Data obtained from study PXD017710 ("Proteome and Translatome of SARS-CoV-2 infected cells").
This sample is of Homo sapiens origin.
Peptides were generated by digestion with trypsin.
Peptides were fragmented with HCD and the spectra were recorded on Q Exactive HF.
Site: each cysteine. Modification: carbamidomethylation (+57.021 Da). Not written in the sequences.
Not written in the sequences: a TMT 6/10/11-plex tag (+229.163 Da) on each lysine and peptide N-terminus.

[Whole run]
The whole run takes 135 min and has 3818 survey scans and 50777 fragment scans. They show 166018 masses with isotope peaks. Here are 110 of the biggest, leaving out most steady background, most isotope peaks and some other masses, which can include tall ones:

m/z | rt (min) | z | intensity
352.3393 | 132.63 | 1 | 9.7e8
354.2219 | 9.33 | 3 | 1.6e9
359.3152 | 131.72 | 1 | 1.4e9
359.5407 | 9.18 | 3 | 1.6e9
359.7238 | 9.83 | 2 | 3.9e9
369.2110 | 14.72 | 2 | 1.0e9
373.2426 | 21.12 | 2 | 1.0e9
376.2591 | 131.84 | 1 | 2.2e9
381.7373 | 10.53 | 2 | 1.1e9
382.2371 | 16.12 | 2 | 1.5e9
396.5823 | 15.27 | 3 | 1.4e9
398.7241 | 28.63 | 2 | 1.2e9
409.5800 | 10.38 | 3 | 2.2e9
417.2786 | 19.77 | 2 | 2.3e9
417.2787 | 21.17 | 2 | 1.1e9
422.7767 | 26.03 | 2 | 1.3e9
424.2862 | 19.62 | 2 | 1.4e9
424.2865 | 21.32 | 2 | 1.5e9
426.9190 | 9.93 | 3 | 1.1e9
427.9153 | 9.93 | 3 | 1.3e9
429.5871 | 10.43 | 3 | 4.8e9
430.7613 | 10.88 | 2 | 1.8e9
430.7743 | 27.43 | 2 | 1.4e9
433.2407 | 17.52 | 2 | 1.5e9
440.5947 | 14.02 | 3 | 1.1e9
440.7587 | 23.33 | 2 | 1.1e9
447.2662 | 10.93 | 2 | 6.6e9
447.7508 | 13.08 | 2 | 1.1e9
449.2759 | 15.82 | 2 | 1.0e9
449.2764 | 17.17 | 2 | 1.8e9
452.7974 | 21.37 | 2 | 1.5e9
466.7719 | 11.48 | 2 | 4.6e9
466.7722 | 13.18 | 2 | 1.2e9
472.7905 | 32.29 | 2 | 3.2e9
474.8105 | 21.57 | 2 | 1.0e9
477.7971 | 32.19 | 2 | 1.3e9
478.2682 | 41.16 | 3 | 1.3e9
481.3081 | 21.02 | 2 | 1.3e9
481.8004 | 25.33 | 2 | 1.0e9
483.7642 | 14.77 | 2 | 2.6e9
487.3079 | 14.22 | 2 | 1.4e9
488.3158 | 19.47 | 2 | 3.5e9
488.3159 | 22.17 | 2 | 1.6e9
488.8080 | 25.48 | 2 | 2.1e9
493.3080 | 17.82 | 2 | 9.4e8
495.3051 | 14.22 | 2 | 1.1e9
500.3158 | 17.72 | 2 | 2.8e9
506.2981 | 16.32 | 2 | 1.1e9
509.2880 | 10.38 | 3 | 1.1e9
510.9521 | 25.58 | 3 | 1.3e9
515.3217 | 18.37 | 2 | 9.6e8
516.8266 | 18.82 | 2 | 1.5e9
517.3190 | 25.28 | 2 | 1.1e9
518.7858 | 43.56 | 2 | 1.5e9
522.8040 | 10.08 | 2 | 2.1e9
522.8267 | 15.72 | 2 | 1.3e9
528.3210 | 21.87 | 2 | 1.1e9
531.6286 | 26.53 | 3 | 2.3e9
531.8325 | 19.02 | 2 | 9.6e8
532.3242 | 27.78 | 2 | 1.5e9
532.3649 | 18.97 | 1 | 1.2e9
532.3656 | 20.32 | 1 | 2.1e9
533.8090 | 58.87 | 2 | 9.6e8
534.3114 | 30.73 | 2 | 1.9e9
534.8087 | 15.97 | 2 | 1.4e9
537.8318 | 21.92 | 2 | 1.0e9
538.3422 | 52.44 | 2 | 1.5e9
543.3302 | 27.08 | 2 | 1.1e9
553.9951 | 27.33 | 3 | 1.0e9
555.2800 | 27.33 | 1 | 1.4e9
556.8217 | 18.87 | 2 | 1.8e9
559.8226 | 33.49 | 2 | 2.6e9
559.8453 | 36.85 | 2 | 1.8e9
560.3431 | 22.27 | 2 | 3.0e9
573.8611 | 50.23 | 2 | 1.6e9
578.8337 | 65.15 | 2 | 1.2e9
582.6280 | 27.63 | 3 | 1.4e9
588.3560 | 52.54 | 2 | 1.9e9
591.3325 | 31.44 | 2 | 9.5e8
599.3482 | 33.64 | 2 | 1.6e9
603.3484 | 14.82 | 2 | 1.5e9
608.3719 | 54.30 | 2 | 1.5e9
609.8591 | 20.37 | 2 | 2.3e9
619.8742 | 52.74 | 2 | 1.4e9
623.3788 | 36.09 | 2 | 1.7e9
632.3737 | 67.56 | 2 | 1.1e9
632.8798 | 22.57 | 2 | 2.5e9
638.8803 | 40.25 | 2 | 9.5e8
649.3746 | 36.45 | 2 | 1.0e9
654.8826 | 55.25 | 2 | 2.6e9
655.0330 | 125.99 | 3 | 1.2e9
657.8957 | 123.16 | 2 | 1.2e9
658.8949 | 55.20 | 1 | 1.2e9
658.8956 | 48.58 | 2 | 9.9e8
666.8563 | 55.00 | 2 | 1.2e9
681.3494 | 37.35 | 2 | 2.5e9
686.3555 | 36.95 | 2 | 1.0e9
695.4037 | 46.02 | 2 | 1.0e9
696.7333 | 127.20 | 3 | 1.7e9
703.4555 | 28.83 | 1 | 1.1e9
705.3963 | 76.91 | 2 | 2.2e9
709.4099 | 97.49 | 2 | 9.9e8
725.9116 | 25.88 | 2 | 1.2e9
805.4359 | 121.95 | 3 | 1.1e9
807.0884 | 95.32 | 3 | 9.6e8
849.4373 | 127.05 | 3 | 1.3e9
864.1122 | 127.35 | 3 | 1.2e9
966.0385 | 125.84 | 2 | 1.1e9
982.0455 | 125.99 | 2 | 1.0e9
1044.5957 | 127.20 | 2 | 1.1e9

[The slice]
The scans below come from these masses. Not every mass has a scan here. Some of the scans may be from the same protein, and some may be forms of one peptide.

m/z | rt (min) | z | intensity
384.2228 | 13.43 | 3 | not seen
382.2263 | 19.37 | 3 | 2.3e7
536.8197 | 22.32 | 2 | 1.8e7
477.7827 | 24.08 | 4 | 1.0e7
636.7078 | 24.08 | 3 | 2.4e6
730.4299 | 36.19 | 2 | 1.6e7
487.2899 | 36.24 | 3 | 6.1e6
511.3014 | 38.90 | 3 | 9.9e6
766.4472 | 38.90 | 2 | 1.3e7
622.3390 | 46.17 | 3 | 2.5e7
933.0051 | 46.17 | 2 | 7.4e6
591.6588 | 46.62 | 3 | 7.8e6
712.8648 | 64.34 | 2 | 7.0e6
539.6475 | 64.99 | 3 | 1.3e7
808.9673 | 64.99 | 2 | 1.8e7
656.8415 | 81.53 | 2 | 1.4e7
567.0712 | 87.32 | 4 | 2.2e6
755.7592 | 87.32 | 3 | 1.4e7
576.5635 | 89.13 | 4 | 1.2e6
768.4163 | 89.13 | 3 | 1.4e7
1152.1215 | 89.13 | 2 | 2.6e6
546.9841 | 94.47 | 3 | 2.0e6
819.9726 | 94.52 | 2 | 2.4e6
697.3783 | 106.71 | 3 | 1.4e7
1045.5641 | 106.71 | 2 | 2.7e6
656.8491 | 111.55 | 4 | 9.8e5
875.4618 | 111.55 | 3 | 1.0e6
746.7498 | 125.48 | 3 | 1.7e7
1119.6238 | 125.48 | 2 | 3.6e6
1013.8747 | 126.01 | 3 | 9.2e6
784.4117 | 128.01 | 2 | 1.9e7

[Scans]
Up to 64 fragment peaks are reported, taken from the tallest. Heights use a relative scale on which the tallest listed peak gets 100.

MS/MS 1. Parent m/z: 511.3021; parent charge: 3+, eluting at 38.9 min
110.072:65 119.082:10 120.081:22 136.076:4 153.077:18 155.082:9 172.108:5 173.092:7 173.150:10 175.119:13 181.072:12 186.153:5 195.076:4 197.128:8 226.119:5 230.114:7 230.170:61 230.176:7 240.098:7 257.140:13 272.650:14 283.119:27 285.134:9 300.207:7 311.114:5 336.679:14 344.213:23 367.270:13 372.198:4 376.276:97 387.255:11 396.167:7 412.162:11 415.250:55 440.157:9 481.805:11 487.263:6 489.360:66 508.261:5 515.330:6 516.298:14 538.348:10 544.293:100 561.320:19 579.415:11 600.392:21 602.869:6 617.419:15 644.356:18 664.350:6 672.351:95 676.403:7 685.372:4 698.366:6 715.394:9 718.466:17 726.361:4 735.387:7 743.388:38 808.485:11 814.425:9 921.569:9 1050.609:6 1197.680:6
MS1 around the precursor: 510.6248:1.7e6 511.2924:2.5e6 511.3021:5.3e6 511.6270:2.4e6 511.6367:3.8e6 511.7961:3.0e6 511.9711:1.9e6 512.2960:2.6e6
Assignments:
mz,ion
376.276,y1
489.360,y2
617.419,y3
718.466,y4
344.213,b1
415.250,b2
544.293,b3
672.351,b4
743.388,b5
814.425,b6
600.392,y3-NH3
726.361,b5-NH3
387.255,a2
516.298,a3
644.356,a4
715.394,a5
155.082,AT-H2O internal
173.092,AT internal
230.114,TQ internal
230.170,whole tag
Peptide candidates:
- NAEQAATQLK - very strong

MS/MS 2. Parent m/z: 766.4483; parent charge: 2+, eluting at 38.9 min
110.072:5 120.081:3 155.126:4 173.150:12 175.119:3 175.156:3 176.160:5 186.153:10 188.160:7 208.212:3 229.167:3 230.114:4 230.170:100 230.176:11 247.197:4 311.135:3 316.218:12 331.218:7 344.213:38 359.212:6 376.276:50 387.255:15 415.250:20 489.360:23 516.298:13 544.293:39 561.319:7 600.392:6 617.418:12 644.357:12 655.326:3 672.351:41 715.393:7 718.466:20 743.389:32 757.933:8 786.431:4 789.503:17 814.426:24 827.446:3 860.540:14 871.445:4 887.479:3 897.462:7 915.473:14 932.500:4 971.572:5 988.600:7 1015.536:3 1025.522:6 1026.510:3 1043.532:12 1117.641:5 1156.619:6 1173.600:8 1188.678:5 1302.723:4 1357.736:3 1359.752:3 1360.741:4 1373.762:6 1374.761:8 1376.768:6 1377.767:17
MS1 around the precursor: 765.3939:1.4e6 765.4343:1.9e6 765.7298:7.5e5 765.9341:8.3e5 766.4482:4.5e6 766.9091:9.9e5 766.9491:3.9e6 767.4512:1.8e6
Same neutral mass as scan 1, in a different charge state and at about the same time. The peaks in common include scan 1's b3, b4, b5, b6, y1, y2, y3 and y4.
Assignments:
mz,ion
376.276,y1
489.360,y2
617.418,y3
718.466,y4
789.503,y5
860.540,y6
988.600,y7
1117.641,y8
1188.678,y9
344.213,b1
415.250,b2
544.293,b3
672.351,b4
743.389,b5
814.426,b6
915.473,b7
1043.532,b8
1156.619,b9
600.392,y3-NH3
971.572,y7-NH3
655.326,b4-NH3
897.462,b7-H2O
1025.522,b8-H2O
1026.510,b8-NH3
316.218,a1
387.255,a2
516.298,a3
644.357,a4
715.393,a5
786.431,a6
887.479,a7
1015.536,a8
757.933,parent-NH3(2+)
230.114,TQ internal
230.170,whole tag
Peptide candidates:
- NAEQAATQLK - very strong

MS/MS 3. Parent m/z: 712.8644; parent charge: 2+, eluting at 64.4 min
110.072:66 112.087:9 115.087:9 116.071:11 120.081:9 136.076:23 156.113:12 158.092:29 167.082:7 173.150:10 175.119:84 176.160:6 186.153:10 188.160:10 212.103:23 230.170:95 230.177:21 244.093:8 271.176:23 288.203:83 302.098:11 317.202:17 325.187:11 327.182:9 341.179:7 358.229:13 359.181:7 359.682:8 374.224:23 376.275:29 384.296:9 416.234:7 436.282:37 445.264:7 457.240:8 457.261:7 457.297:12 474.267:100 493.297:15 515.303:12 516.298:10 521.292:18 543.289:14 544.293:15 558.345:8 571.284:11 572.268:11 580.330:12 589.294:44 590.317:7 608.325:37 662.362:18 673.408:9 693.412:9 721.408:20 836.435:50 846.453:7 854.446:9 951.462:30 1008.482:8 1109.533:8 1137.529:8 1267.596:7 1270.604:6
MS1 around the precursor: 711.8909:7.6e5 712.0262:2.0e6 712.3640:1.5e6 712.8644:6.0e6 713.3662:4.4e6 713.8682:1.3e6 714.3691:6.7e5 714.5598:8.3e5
Assignments:
mz,ion
175.119,y1
288.203,y2
474.267,y4
589.294,y5
317.202,b1
374.224,b2
521.292,b3
608.325,b4
721.408,b5
836.435,b6
951.462,b7
1008.482,b8
1137.529,b9
158.092,y1-NH3
271.176,y2-NH3
457.240,y4-NH3
571.284,y5-H2O
572.268,y5-NH3
590.317,b4-H2O
493.297,a3
580.330,a4
693.412,a5
1109.533,a9
302.098,N(+0.98)GE internal
112.087,imm(R-NH3)
120.081,imm(F)
230.170,whole tag
Peptide candidates:
- SGFSLDN(+0.98)GELR - very strong

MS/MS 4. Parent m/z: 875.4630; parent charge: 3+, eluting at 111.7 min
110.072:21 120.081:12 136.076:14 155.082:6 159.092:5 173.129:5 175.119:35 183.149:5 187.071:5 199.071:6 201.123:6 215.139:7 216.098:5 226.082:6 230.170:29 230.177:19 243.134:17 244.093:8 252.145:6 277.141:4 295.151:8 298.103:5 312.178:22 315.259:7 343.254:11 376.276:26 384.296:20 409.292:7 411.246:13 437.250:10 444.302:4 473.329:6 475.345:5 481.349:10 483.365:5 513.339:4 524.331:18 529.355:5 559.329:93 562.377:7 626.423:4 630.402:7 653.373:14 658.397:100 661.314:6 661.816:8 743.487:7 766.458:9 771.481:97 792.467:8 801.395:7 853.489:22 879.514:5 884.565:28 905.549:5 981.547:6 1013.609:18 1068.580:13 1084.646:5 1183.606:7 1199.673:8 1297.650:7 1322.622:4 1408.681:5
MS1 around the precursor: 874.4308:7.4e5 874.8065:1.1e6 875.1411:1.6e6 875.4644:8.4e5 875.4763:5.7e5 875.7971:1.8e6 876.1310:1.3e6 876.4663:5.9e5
Assignments:
mz,ion
175.119,y1
312.178,y2
411.246,y3
524.331,y4
653.373,y5
766.458,y6
853.489,y7
981.547,y8
1068.580,y9
1183.606,y10
1297.650,y11
343.254,b1
444.302,b2
559.329,b3
658.397,b4
771.481,b5
884.565,b6
1013.609,b7
1084.646,b8
1199.673,b9
295.151,y2-NH3
1408.681,y12-NH3
315.259,a1
630.402,a4
743.487,a5
173.129,SL-CO internal
187.071,AD internal
201.123,SL internal
215.139,LE-CO internal
216.098,SQ internal
243.134,LE internal
244.093,DQ internal
110.072,imm(H)
230.170,whole tag
Peptide candidates:
- LTDVILEADQNDSQSLELVHR - very strong

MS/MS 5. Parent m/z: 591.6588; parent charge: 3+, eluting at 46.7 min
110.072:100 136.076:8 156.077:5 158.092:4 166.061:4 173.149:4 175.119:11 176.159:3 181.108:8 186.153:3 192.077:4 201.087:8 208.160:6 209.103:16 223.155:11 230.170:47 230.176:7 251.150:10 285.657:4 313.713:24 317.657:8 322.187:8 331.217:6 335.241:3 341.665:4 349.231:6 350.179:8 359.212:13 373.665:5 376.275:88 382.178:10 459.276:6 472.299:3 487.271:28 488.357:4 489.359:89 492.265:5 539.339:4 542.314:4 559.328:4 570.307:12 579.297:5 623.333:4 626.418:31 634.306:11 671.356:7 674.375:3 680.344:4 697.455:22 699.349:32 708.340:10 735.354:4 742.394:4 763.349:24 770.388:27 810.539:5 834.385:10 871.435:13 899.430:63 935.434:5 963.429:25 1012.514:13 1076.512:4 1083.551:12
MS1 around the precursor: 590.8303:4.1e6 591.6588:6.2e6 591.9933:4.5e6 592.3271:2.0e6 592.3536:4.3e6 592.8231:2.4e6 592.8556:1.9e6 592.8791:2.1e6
Assignments:
mz,ion
376.275,y1
489.359,y2
626.418,y3
313.713,y3(2+)
697.455,y4
349.231,y4(2+)
810.539,y5
359.212,b1
487.271,b2
634.306,b3
763.349,b4
834.385,b5
963.429,b6
1076.512,b7
699.349,b10(2+)
570.307,b3-CH4SO
770.388,b5-CH4SO
899.430,b6-CH4SO
1012.514,b7-CH4SO
1083.551,b8-CH4SO
331.217,a1
459.276,a2
735.354,a4
935.434,a6
181.108,AH-CO internal
201.087,EA internal
209.103,AH internal
223.155,HL-CO internal
251.150,HL internal
322.187,IAH internal
110.072,imm(H)
230.170,whole tag
Peptide candidates:
- EQM(+15.99)EAEIAHLK - very strong

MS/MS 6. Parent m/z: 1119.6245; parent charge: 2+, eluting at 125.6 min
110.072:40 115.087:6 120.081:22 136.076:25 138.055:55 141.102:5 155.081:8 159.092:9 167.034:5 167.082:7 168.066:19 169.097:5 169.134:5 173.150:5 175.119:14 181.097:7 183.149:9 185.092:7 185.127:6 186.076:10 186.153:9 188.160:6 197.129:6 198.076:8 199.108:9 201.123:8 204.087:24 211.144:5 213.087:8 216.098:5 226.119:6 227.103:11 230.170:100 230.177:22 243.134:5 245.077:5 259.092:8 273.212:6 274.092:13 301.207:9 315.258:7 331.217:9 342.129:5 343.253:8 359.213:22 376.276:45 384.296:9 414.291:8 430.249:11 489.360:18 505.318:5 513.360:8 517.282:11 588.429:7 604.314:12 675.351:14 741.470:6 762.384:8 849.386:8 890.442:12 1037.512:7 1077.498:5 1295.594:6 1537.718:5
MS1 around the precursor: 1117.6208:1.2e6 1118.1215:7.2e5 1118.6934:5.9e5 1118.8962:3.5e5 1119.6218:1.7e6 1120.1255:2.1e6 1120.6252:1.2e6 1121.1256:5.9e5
Assignments:
mz,ion
376.276,y1
489.360,y2
588.429,y3
359.213,b1
430.249,b2
517.282,b3
604.314,b4
675.351,b5
762.384,b6
890.442,b7
1037.512,b8
1295.594,b10
1537.718,b12
331.217,a1
120.081,imm(F)
230.170,whole tag
Peptide candidates:
- EASSASQFEELEIVLK - strong

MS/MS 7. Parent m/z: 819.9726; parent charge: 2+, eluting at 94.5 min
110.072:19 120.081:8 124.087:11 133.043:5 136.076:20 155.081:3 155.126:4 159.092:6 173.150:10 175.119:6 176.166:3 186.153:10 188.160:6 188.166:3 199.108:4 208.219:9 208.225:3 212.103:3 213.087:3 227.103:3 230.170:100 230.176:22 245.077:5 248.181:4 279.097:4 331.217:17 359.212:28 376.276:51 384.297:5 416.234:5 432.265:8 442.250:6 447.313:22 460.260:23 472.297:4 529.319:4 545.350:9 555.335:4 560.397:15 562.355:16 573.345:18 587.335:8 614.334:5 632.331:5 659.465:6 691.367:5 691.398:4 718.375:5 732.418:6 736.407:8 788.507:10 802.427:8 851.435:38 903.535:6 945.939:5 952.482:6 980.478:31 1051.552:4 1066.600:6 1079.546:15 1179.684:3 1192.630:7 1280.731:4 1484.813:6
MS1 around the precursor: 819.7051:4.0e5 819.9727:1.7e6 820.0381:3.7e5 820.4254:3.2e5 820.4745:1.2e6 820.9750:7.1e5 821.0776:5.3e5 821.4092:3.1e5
Assignments:
mz,ion
376.276,y1
447.313,y2
560.397,y3
659.465,y4
788.507,y5
903.535,y6
1066.600,y7
1179.684,y8
1280.731,y9
359.212,b1
460.260,b2
573.345,b3
736.407,b4
851.435,b5
980.478,b6
1079.546,b7
1192.630,b8
442.250,b2-H2O
555.335,b3-H2O
331.217,a1
432.265,a2
545.350,a3
952.482,a6
1051.552,a7
245.077,DE internal
279.097,YD internal
136.076,imm(Y)
230.170,whole tag
Peptide candidates:
- ETLYDEVLAK - very strong

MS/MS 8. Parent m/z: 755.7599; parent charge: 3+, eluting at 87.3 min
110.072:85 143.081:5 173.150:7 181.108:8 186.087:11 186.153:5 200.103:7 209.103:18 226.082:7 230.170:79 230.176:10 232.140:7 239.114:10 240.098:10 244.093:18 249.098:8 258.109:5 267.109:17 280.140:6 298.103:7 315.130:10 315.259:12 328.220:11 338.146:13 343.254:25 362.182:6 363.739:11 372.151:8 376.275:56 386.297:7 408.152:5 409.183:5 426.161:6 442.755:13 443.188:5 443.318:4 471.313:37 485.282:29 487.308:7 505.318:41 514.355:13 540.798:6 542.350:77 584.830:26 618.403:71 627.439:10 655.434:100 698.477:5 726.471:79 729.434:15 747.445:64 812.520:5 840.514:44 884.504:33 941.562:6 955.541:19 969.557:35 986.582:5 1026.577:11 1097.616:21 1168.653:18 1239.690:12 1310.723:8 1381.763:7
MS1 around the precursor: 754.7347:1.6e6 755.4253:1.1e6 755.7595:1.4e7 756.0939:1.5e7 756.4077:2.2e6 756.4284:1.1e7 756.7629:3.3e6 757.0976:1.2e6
Assignments:
mz,ion
376.275,y1
505.318,y2
618.403,y3
747.445,y4
884.504,y5
442.755,y5(2+)
955.541,y6
1026.577,y7
584.830,y9(2+)
343.254,b1
471.313,b2
542.350,b3
655.434,b4
726.471,b5
840.514,b6
969.557,b7
1097.616,b8
1168.653,b9
1239.690,b10
1310.723,b11
1381.763,b12
487.308,y2-H2O
729.434,y4-H2O
540.798,y8-NH3(2+)
315.259,a1
443.318,a2
514.355,a3
627.439,a4
698.477,a5
812.520,a6
941.562,a7
143.081,AA internal
181.108,AH-CO internal
186.087,AN internal
200.103,QA internal
209.103,AH internal
226.082,NE-H2O internal
239.114,HE-CO internal
240.098,EQ-H2O internal
244.093,NE internal
249.098,HE-H2O internal
258.109,EQ internal
267.109,HE internal
280.140,AAH internal
315.130,ANE internal
338.146,AHE internal
372.151,NEQ internal
409.183,AAHE internal
443.188,ANEQ internal
110.072,imm(H)
230.170,whole tag
Peptide candidates:
- LQALANEQAAAAHELEK - very strong

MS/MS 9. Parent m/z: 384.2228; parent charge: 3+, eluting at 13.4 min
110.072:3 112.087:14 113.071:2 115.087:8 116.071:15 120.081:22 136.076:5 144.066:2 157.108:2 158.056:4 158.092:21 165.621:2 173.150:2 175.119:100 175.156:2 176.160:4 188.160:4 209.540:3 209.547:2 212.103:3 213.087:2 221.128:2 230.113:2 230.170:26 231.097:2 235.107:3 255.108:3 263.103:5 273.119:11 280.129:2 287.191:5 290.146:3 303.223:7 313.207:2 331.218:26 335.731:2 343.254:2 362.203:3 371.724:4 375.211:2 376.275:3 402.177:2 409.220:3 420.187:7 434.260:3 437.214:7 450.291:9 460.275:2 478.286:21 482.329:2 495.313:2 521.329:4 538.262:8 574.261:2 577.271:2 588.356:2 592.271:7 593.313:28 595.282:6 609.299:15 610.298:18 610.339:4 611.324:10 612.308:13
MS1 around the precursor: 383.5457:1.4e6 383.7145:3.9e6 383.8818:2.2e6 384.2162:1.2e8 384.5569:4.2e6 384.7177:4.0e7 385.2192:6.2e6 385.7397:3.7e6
Assignments:
mz,ion
175.119,y1
409.220,y3
343.254,b1
371.724,b4(2+)
157.108,y1-H2O
158.092,y1-NH3
482.329,b2-NH3
112.087,imm(R-NH3)
136.076,imm(Y)
230.170,whole tag
Peptide candidates:
- LRQDYAR - moderate

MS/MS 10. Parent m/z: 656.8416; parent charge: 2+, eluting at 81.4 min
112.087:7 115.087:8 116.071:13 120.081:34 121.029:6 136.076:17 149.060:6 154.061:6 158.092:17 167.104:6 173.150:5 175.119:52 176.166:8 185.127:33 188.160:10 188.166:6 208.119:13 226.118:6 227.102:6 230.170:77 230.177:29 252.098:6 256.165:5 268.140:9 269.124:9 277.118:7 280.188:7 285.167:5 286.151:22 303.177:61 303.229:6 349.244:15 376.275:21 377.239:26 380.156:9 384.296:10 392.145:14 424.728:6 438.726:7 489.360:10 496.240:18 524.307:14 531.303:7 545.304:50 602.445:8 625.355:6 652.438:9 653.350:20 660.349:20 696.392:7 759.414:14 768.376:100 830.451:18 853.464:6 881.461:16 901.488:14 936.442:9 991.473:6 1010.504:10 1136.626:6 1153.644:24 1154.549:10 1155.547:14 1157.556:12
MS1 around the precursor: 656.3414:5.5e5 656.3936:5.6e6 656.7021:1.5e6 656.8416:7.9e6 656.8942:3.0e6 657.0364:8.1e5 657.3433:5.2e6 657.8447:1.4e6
Assignments:
mz,ion
175.119,y1
303.177,y2
545.304,y4
936.442,y7
377.239,b1
524.307,b2
653.350,b3
768.376,b4
881.461,b5
1010.504,b6
158.092,y1-NH3
285.167,y2-H2O
286.151,y2-NH3
349.244,a1
625.355,a3
853.464,a5
277.118,FE internal
392.145,FED internal
112.087,imm(R-NH3)
120.081,imm(F)
230.170,whole tag
Peptide candidates:
- FFEDLEQR - very strong

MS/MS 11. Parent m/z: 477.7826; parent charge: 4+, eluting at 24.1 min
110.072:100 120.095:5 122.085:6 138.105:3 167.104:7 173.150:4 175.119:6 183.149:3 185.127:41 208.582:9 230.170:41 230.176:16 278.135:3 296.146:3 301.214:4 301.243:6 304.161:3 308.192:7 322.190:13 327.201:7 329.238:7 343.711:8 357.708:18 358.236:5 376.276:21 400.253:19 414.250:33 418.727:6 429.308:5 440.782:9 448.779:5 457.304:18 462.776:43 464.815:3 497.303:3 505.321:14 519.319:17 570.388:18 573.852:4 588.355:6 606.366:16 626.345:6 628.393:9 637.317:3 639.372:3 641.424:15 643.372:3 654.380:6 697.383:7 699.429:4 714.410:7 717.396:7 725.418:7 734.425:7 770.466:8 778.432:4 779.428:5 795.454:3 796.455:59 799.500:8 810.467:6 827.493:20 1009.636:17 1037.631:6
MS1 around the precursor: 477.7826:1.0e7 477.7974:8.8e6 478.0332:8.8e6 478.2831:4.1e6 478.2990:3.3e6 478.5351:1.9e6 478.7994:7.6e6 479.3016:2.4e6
Assignments:
mz,ion
376.276,y1
606.366,y3
734.425,y4
643.372,b3
322.190,b3(2+)
714.410,b4
357.708,b4(2+)
827.493,b5
414.250,b5(2+)
462.776,b6(2+)
1037.631,b7
519.319,b7(2+)
588.355,y3-H2O
717.396,y4-NH3
497.303,b2-NH3
626.345,b3-NH3
697.383,b4-NH3
810.467,b5-NH3
799.500,a5
1009.636,a7
185.127,AL internal
110.072,imm(H)
230.170,whole tag
Peptide candidates:
- RQEALPLHQETK - very strong

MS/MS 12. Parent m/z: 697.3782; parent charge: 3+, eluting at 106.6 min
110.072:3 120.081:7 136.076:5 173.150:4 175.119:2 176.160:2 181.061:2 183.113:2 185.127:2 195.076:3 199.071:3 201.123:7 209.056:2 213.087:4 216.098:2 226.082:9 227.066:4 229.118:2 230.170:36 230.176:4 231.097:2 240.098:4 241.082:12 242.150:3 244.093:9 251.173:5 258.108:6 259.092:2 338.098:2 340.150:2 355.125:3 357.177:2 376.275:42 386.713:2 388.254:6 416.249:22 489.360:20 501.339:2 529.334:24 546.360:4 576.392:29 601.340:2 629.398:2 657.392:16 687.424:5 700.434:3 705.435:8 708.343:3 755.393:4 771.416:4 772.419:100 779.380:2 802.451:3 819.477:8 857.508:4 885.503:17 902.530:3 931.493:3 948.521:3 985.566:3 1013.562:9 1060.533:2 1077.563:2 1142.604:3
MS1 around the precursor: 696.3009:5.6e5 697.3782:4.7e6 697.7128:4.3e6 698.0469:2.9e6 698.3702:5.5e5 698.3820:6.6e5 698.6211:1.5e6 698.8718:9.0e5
Assignments:
mz,ion
376.275,y1
489.360,y2
576.392,y3
705.435,y4
819.477,y5
948.521,y6
1077.563,y7
416.249,b1
529.334,b2
657.392,b3
772.419,b4
885.503,b5
1013.562,b6
1142.604,b7
687.424,y4-H2O
802.451,y5-NH3
931.493,y6-NH3
1060.533,y7-NH3
755.393,b4-NH3
388.254,a1
501.339,a2
629.398,a3
857.508,a5
985.566,a6
183.113,SL-H2O internal
201.123,SL internal
216.098,QD-CO internal
229.118,DL internal
231.097,EE-CO internal
240.098,QE-H2O internal
241.082,EE-H2O internal
242.150,LQ internal
244.093,QD internal
258.108,QE internal
259.092,EE internal
357.177,LQD internal
230.170,whole tag
Peptide candidates:
- WLQDLQEENESLK - very strong

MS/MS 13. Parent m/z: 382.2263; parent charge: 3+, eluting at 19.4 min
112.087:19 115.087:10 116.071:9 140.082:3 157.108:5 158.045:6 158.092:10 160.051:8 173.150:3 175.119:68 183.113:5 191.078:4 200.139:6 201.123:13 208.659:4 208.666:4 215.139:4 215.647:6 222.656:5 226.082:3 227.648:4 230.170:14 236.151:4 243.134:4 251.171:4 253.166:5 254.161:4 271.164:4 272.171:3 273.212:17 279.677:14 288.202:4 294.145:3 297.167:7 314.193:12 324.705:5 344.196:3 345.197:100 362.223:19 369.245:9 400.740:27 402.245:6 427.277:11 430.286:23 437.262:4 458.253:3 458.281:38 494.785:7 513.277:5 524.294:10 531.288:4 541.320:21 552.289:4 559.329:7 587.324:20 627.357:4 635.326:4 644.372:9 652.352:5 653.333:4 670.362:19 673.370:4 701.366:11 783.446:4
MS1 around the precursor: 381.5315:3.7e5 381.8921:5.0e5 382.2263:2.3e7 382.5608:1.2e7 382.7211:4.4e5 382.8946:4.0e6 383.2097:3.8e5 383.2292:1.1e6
Assignments:
mz,ion
175.119,y1
222.656,y3(2+)
279.677,y4(2+)
344.196,y5(2+)
400.740,y6(2+)
345.197,b1
458.281,b2
587.324,b3
701.366,b4
157.108,y1-H2O
158.092,y1-NH3
314.193,y2-NH3
427.277,y3-NH3
541.320,y4-NH3
271.164,y4-NH3(2+)
670.362,y5-NH3
783.446,y6-NH3
430.286,a2
559.329,a3
673.370,a4
215.139,IE-CO internal
243.134,IE internal
513.277,ENLR internal
112.087,imm(R-NH3)
230.170,whole tag
Peptide candidates:
- DIENLRR - very strong

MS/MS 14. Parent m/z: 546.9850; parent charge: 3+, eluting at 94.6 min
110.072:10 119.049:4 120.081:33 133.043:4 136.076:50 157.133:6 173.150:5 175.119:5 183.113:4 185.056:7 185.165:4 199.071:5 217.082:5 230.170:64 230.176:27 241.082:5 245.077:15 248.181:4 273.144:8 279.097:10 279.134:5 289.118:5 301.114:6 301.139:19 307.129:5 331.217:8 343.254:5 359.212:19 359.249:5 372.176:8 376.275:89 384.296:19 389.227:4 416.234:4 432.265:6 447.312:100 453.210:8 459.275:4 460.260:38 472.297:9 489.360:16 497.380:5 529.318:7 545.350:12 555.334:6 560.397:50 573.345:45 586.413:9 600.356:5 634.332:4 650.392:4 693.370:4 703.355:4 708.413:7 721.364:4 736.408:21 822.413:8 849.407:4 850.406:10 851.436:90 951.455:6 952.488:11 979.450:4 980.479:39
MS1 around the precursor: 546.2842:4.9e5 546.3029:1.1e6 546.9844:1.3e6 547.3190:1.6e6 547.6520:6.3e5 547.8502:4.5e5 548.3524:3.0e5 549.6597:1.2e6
The same neutral mass as scan 7, at another charge and at about the same time. Recurring here: that scan's b2, b3, b4, b5, b6, y1, y2 and y3.
Assignments:
mz,ion
376.275,y1
447.312,y2
560.397,y3
359.212,b1
460.260,b2
573.345,b3
736.408,b4
851.436,b5
980.479,b6
359.249,y1-NH3
555.334,b3-H2O
331.217,a1
432.265,a2
545.350,a3
708.413,a4
952.488,a6
217.082,DE-CO internal
245.077,DE internal
279.097,YD internal
136.076,imm(Y)
230.170,whole tag
Peptide candidates:
- ETLYDEVLAK - very strong

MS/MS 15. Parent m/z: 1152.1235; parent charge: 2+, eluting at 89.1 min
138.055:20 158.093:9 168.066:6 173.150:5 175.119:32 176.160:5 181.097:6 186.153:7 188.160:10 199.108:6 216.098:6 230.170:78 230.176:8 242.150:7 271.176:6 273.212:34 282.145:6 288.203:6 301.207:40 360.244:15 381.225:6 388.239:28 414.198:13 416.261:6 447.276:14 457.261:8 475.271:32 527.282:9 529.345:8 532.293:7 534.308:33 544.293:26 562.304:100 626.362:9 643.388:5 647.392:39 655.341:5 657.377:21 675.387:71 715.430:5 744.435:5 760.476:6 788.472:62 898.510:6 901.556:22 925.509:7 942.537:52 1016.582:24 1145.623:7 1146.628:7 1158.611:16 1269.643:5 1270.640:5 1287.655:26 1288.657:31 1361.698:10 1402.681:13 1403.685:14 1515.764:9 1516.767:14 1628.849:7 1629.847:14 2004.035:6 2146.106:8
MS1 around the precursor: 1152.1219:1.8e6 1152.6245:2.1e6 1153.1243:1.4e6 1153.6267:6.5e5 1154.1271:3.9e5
Assignments:
mz,ion
175.119,y1
288.203,y2
416.261,y3
529.345,y4
643.388,y5
744.435,y6
942.537,y8
1158.611,y10
1287.655,y11
1402.681,y12
1515.764,y13
1628.849,y14
301.207,b1
388.239,b2
475.271,b3
562.304,b4
675.387,b5
788.472,b6
901.556,b7
1016.582,b8
1145.623,b9
1361.698,b11
158.093,y1-NH3
271.176,y2-NH3
626.362,y5-NH3
925.509,y8-NH3
527.282,y9-H2O(2+)
1269.643,y11-H2O
457.261,b3-H2O
544.293,b4-H2O
657.377,b5-H2O
273.212,a1
360.244,a2
447.276,a3
534.308,a4
647.392,a5
760.476,a6
181.097,PT-H2O internal
199.108,PT internal
216.098,TN internal
242.150,IQ internal
414.198,PTTN internal
655.341,PTTNIQ internal
230.170,whole tag
1146.628,b9 isotope
1270.640,y11-H2O isotope
1288.657,y11 isotope
1403.685,y12 isotope
1516.767,y13 isotope
Peptide candidates:
- ASSSILIDESEPTTNIQIR - very strong

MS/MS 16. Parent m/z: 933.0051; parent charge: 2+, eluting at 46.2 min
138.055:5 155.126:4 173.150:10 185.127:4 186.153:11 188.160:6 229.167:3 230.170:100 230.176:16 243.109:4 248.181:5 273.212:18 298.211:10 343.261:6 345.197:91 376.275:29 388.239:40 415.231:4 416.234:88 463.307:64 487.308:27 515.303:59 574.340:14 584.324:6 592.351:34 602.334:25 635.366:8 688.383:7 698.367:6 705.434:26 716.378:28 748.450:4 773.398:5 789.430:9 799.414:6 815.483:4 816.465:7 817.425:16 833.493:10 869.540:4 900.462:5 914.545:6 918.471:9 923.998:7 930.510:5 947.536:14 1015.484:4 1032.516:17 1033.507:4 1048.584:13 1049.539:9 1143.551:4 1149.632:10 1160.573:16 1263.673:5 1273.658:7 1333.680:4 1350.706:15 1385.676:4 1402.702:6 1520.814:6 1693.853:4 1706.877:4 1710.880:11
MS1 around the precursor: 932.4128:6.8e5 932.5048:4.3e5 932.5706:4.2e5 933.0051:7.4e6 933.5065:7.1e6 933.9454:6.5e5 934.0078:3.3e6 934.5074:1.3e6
Assignments:
mz,ion
376.275,y1
463.307,y2
592.351,y3
705.434,y4
833.493,y5
947.536,y6
1048.584,y7
1149.632,y8
1263.673,y9
1350.706,y10
1520.814,y12
345.197,b1
416.234,b2
515.303,b3
602.334,b4
716.378,b5
817.425,b6
918.471,b7
1032.516,b8
1160.573,b9
1273.658,b10
1402.702,b11
574.340,y3-H2O
815.483,y5-H2O
816.465,y5-NH3
930.510,y6-NH3
1333.680,y10-NH3
584.324,b4-H2O
698.367,b5-H2O
799.414,b6-H2O
900.462,b7-H2O
1015.484,b8-NH3
1143.551,b9-NH3
1385.676,b11-NH3
388.239,a2
487.308,a3
688.383,a5
789.430,a6
923.998,parent-H2O(2+)
243.109,NQ internal
230.170,whole tag
Peptide candidates:
- DAVSNTTNQLESK - very strong

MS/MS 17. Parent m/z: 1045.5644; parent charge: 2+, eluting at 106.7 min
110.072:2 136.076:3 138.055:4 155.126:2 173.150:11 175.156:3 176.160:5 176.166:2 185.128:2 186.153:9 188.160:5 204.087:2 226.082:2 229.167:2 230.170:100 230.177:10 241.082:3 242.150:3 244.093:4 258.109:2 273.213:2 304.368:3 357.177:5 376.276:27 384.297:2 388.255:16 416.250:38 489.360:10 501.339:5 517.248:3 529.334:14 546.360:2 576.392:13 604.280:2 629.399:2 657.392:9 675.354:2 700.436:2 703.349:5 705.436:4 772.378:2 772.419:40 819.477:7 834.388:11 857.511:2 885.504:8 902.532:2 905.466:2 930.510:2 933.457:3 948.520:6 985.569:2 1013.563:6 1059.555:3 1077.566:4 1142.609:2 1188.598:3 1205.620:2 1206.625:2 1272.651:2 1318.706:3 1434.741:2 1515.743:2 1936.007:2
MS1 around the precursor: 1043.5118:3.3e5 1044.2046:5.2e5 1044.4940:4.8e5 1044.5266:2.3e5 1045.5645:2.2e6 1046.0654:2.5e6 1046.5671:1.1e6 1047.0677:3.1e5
Same neutral mass as scan 12, in a different charge state and at about the same time. Shared peaks include scan 12's b7, y1, y2, y3, y4, y5, y6 and y7.
Assignments:
mz,ion
376.276,y1
489.360,y2
576.392,y3
705.436,y4
819.477,y5
948.520,y6
1077.566,y7
1205.620,y8
1318.706,y9
416.250,b1
529.334,b2
657.392,b3
772.419,b4
885.504,b5
1013.563,b6
1142.609,b7
930.510,y6-H2O
1059.555,y7-H2O
1188.598,y8-NH3
388.255,a1
501.339,a2
629.399,a3
857.511,a5
985.569,a6
242.150,LQ internal
244.093,QD internal
258.109,QE internal
357.177,LQD internal
230.170,whole tag
1206.625,y8 isotope
Peptide candidates:
- WLQDLQEENESLK - very strong

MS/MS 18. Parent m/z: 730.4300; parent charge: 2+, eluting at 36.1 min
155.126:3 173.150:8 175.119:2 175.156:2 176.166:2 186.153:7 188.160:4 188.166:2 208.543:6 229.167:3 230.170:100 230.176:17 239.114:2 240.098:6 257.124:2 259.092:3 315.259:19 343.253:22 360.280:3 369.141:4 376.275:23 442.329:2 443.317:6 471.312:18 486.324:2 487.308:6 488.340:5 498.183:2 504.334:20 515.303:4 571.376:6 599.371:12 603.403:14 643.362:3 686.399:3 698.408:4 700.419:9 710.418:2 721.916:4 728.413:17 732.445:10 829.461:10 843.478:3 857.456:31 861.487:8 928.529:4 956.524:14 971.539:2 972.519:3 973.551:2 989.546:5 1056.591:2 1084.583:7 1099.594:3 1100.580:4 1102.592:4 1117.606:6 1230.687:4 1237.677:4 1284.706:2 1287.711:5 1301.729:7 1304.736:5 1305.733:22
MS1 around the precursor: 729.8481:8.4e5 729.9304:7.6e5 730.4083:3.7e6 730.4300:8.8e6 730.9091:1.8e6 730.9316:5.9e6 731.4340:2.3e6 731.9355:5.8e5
Assignments:
mz,ion
376.275,y1
504.334,y2
603.403,y3
732.445,y4
861.487,y5
989.546,y6
1117.606,y7
343.253,b1
471.312,b2
599.371,b3
728.413,b4
857.456,b5
956.524,b6
1084.583,b7
486.324,y2-H2O
487.308,y2-NH3
843.478,y5-H2O
971.539,y6-H2O
972.519,y6-NH3
1099.594,y7-H2O
1100.580,y7-NH3
315.259,a1
443.317,a2
571.376,a3
700.419,a4
829.461,a5
928.529,a6
1056.591,a7
721.916,parent-NH3(2+)
257.124,QQ internal
259.092,EE internal
230.170,whole tag
Peptide candidates:
- LQQEEVQK - very strong

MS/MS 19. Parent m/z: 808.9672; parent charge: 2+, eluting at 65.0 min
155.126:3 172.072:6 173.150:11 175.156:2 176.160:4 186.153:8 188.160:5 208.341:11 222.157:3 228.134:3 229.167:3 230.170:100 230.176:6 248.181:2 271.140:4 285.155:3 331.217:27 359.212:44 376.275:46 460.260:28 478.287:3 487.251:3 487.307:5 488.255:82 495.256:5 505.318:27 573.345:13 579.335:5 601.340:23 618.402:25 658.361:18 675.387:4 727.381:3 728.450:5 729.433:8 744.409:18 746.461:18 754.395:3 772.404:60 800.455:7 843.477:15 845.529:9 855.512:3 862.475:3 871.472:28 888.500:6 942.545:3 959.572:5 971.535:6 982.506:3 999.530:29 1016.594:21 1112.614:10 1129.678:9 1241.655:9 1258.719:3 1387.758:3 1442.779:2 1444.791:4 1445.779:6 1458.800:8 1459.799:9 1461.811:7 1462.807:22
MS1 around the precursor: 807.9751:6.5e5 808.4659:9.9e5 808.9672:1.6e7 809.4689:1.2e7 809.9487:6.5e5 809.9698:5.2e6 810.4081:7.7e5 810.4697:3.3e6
Assignments:
mz,ion
376.275,y1
505.318,y2
618.402,y3
746.461,y4
845.529,y5
959.572,y6
1016.594,y7
1129.678,y8
1258.719,y9
359.212,b1
488.255,b2
601.340,b3
658.361,b4
772.404,b5
871.472,b6
999.530,b7
1112.614,b8
1241.655,b9
487.307,y2-H2O
728.450,y4-H2O
729.433,y4-NH3
942.545,y6-NH3
754.395,b5-H2O
982.506,b7-NH3
331.217,a1
460.260,a2
573.345,a3
744.409,a5
843.477,a6
971.535,a7
800.455,parent-NH3(2+)
172.072,GN internal
228.134,VQ internal
271.140,GNV internal
285.155,IGN internal
230.170,whole tag
Peptide candidates:
- EEIGNVQLEK - very strong

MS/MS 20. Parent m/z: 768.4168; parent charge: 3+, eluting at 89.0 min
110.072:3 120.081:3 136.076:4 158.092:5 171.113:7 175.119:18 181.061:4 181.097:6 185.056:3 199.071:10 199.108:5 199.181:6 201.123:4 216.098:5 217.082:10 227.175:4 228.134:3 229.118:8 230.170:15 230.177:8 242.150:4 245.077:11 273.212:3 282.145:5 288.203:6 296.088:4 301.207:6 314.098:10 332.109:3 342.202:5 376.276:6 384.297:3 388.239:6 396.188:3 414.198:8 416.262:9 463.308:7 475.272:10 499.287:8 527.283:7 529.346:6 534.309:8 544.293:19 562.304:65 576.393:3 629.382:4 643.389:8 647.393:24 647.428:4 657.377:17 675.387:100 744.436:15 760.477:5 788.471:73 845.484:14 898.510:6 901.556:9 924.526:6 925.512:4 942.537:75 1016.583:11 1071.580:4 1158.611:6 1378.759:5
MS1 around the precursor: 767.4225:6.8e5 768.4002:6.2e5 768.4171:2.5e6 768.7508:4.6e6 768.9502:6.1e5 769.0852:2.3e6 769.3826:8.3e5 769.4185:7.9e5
The same neutral mass as scan 15, in a different charge state and at about the same time. Recurring here: scan 15's y1, y2, y3, y4, y5, y6, y8 and y10.
Assignments:
mz,ion
175.119,y1
288.203,y2
416.262,y3
529.346,y4
643.389,y5
744.436,y6
845.484,y7
942.537,y8
1071.580,y9
1158.611,y10
301.207,b1
388.239,b2
475.272,b3
562.304,b4
675.387,b5
788.471,b6
901.556,b7
1016.583,b8
158.092,y1-NH3
924.526,y8-H2O
925.512,y8-NH3
527.283,y9-H2O(2+)
544.293,b4-H2O
657.377,b5-H2O
273.212,a1
534.309,a4
647.393,a5
760.477,a6
171.113,PT-CO internal
181.097,PT-H2O internal
199.071,ES-H2O internal
199.108,PT internal
199.181,IL-CO internal
201.123,SI internal
216.098,TN internal
217.082,ES internal
227.175,IL internal
228.134,NI internal
229.118,ID internal
242.150,IQ internal
245.077,DE internal
314.098,DES-H2O internal
332.109,DES internal
342.202,LID internal
414.198,PTTN internal
230.170,whole tag
Peptide candidates:
- ASSSILIDESEPTTNIQIR - very strong

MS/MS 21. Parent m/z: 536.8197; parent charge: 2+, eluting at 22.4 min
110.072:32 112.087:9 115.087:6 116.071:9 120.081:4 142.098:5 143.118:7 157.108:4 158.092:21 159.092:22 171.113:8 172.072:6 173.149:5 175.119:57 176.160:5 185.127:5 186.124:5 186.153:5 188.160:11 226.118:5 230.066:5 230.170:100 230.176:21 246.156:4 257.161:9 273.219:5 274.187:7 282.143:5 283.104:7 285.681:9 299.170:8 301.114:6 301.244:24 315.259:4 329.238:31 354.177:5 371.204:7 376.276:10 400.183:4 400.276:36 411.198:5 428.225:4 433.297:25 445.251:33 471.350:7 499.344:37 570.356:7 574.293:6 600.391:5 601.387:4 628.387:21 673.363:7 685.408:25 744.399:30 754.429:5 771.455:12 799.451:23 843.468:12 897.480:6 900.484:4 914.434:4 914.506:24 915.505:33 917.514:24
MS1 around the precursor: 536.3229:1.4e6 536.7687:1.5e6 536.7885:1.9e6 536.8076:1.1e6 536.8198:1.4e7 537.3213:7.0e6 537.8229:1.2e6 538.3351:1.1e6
Assignments:
mz,ion
175.119,y1
274.187,y2
445.251,y4
574.293,y5
673.363,y6
744.399,y7
329.238,b1
400.276,b2
499.344,b3
628.387,b4
685.408,b5
799.451,b6
157.108,y1-H2O
158.092,y1-NH3
257.161,y2-NH3
371.204,y3-NH3
428.225,y4-NH3
301.244,a1
471.350,a3
600.391,a4
771.455,a6
143.118,AV-CO internal
171.113,AV internal
172.072,GN internal
283.104,EGN-H2O internal
301.114,EGN internal
400.183,VEGN internal
112.087,imm(R-NH3)
230.170,whole tag
Peptide candidates:
- VAVEGNVR - very strong

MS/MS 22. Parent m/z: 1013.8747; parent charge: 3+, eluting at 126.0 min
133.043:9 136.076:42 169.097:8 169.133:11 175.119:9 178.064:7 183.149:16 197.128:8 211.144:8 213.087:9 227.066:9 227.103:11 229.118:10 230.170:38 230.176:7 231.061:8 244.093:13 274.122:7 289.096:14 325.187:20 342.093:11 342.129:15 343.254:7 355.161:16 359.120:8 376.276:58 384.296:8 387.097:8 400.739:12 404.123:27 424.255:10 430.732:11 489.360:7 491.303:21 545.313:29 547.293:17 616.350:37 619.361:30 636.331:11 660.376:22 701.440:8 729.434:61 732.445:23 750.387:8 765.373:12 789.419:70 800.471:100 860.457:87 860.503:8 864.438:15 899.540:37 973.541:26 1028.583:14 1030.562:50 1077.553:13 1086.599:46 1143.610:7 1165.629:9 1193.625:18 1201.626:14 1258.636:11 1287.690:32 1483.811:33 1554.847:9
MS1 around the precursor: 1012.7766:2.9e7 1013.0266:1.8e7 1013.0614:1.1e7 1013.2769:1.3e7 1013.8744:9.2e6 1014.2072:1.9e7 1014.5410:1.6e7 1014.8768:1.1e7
Assignments:
mz,ion
175.119,y1
636.331,y6
765.373,y7
864.438,y8
1077.553,y10
1287.690,y12
1483.811,y14
1554.847,y15
343.254,b1
545.313,b3
616.350,b4
729.434,b5
800.471,b6
899.540,b7
1028.583,b8
1143.610,b9
1258.636,b10
701.440,a5
325.187,PLN internal
359.120,DDQ internal
424.255,VPLN internal
230.170,whole tag
Peptide candidates:
- LSDALAVEDDQVAPVPLNVVETSSSVR - very strong

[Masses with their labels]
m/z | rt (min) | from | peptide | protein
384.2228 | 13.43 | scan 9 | LRQDYAR (uncertain) | KTN1, if the peptide is right
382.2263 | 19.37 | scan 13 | DIENLRR | KTN1
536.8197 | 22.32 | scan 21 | VAVEGNVR | ARHGEF16
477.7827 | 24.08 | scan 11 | RQEALPLHQETK | KTN1
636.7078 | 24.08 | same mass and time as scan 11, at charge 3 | RQEALPLHQETK | KTN1
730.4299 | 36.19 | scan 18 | LQQEEVQK | KTN1
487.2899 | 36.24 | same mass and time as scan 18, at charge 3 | LQQEEVQK | KTN1
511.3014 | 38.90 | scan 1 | NAEQAATQLK | KTN1
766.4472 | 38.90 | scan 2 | NAEQAATQLK | KTN1
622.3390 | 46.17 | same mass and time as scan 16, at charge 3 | DAVSNTTNQLESK | KTN1
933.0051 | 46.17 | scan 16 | DAVSNTTNQLESK | KTN1
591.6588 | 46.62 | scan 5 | EQM(+15.99)EAEIAHLK | KTN1
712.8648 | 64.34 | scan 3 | SGFSLDN(+0.98)GELR | NSFL1C
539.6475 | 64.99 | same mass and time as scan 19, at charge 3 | EEIGNVQLEK | KTN1
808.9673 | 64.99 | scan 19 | EEIGNVQLEK | KTN1
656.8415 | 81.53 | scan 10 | FFEDLEQR | ARHGEF16
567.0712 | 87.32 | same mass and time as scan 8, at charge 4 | LQALANEQAAAAHELEK | KTN1
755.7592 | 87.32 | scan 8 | LQALANEQAAAAHELEK | KTN1
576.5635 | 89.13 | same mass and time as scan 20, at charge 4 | ASSSILIDESEPTTNIQIR | NSFL1C
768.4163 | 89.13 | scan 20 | ASSSILIDESEPTTNIQIR | NSFL1C
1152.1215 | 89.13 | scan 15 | ASSSILIDESEPTTNIQIR | NSFL1C
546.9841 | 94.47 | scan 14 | ETLYDEVLAK | KTN1
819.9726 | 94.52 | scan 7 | ETLYDEVLAK | KTN1
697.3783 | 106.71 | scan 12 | WLQDLQEENESLK | KTN1
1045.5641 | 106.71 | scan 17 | WLQDLQEENESLK | KTN1
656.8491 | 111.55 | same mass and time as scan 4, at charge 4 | LTDVILEADQNDSQSLELVHR | ITPK1
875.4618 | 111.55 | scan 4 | LTDVILEADQNDSQSLELVHR | ITPK1
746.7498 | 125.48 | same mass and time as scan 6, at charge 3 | EASSASQFEELEIVLK | KTN1
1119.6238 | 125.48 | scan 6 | EASSASQFEELEIVLK | KTN1
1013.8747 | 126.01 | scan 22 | LSDALAVEDDQVAPVPLNVVETSSSVR | KTN1
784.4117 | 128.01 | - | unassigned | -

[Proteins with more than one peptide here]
- Scans 1, 2, 5, 6, 7, 8, 11, 12, 13, 14, 16, 17, 18, 19 and 22: 12 peptides of Kinectin (KTN1, Q86UP2). These scans cover residues 31-40, 86-112, 190-201, 413-423, 431-443, 469-476, 478-487, 654-670, 843-852, 896-908, 921-936 and 1198-1204 of its 1357 residues. Scan 9 may belong here too.
- Scans 3, 15 and 20: 2 peptides of NSFL1 cofactor p47 (NSFL1C, Q9UNZ2). These scans cover residues 189-199 and 283-301 of its 370 residues.
- Scans 10 and 21: 2 peptides of Rho guanine nucleotide exchange factor 16 (ARHGEF16, Q5VV41). These scans cover residues 342-349 and 691-698 of its 709 residues.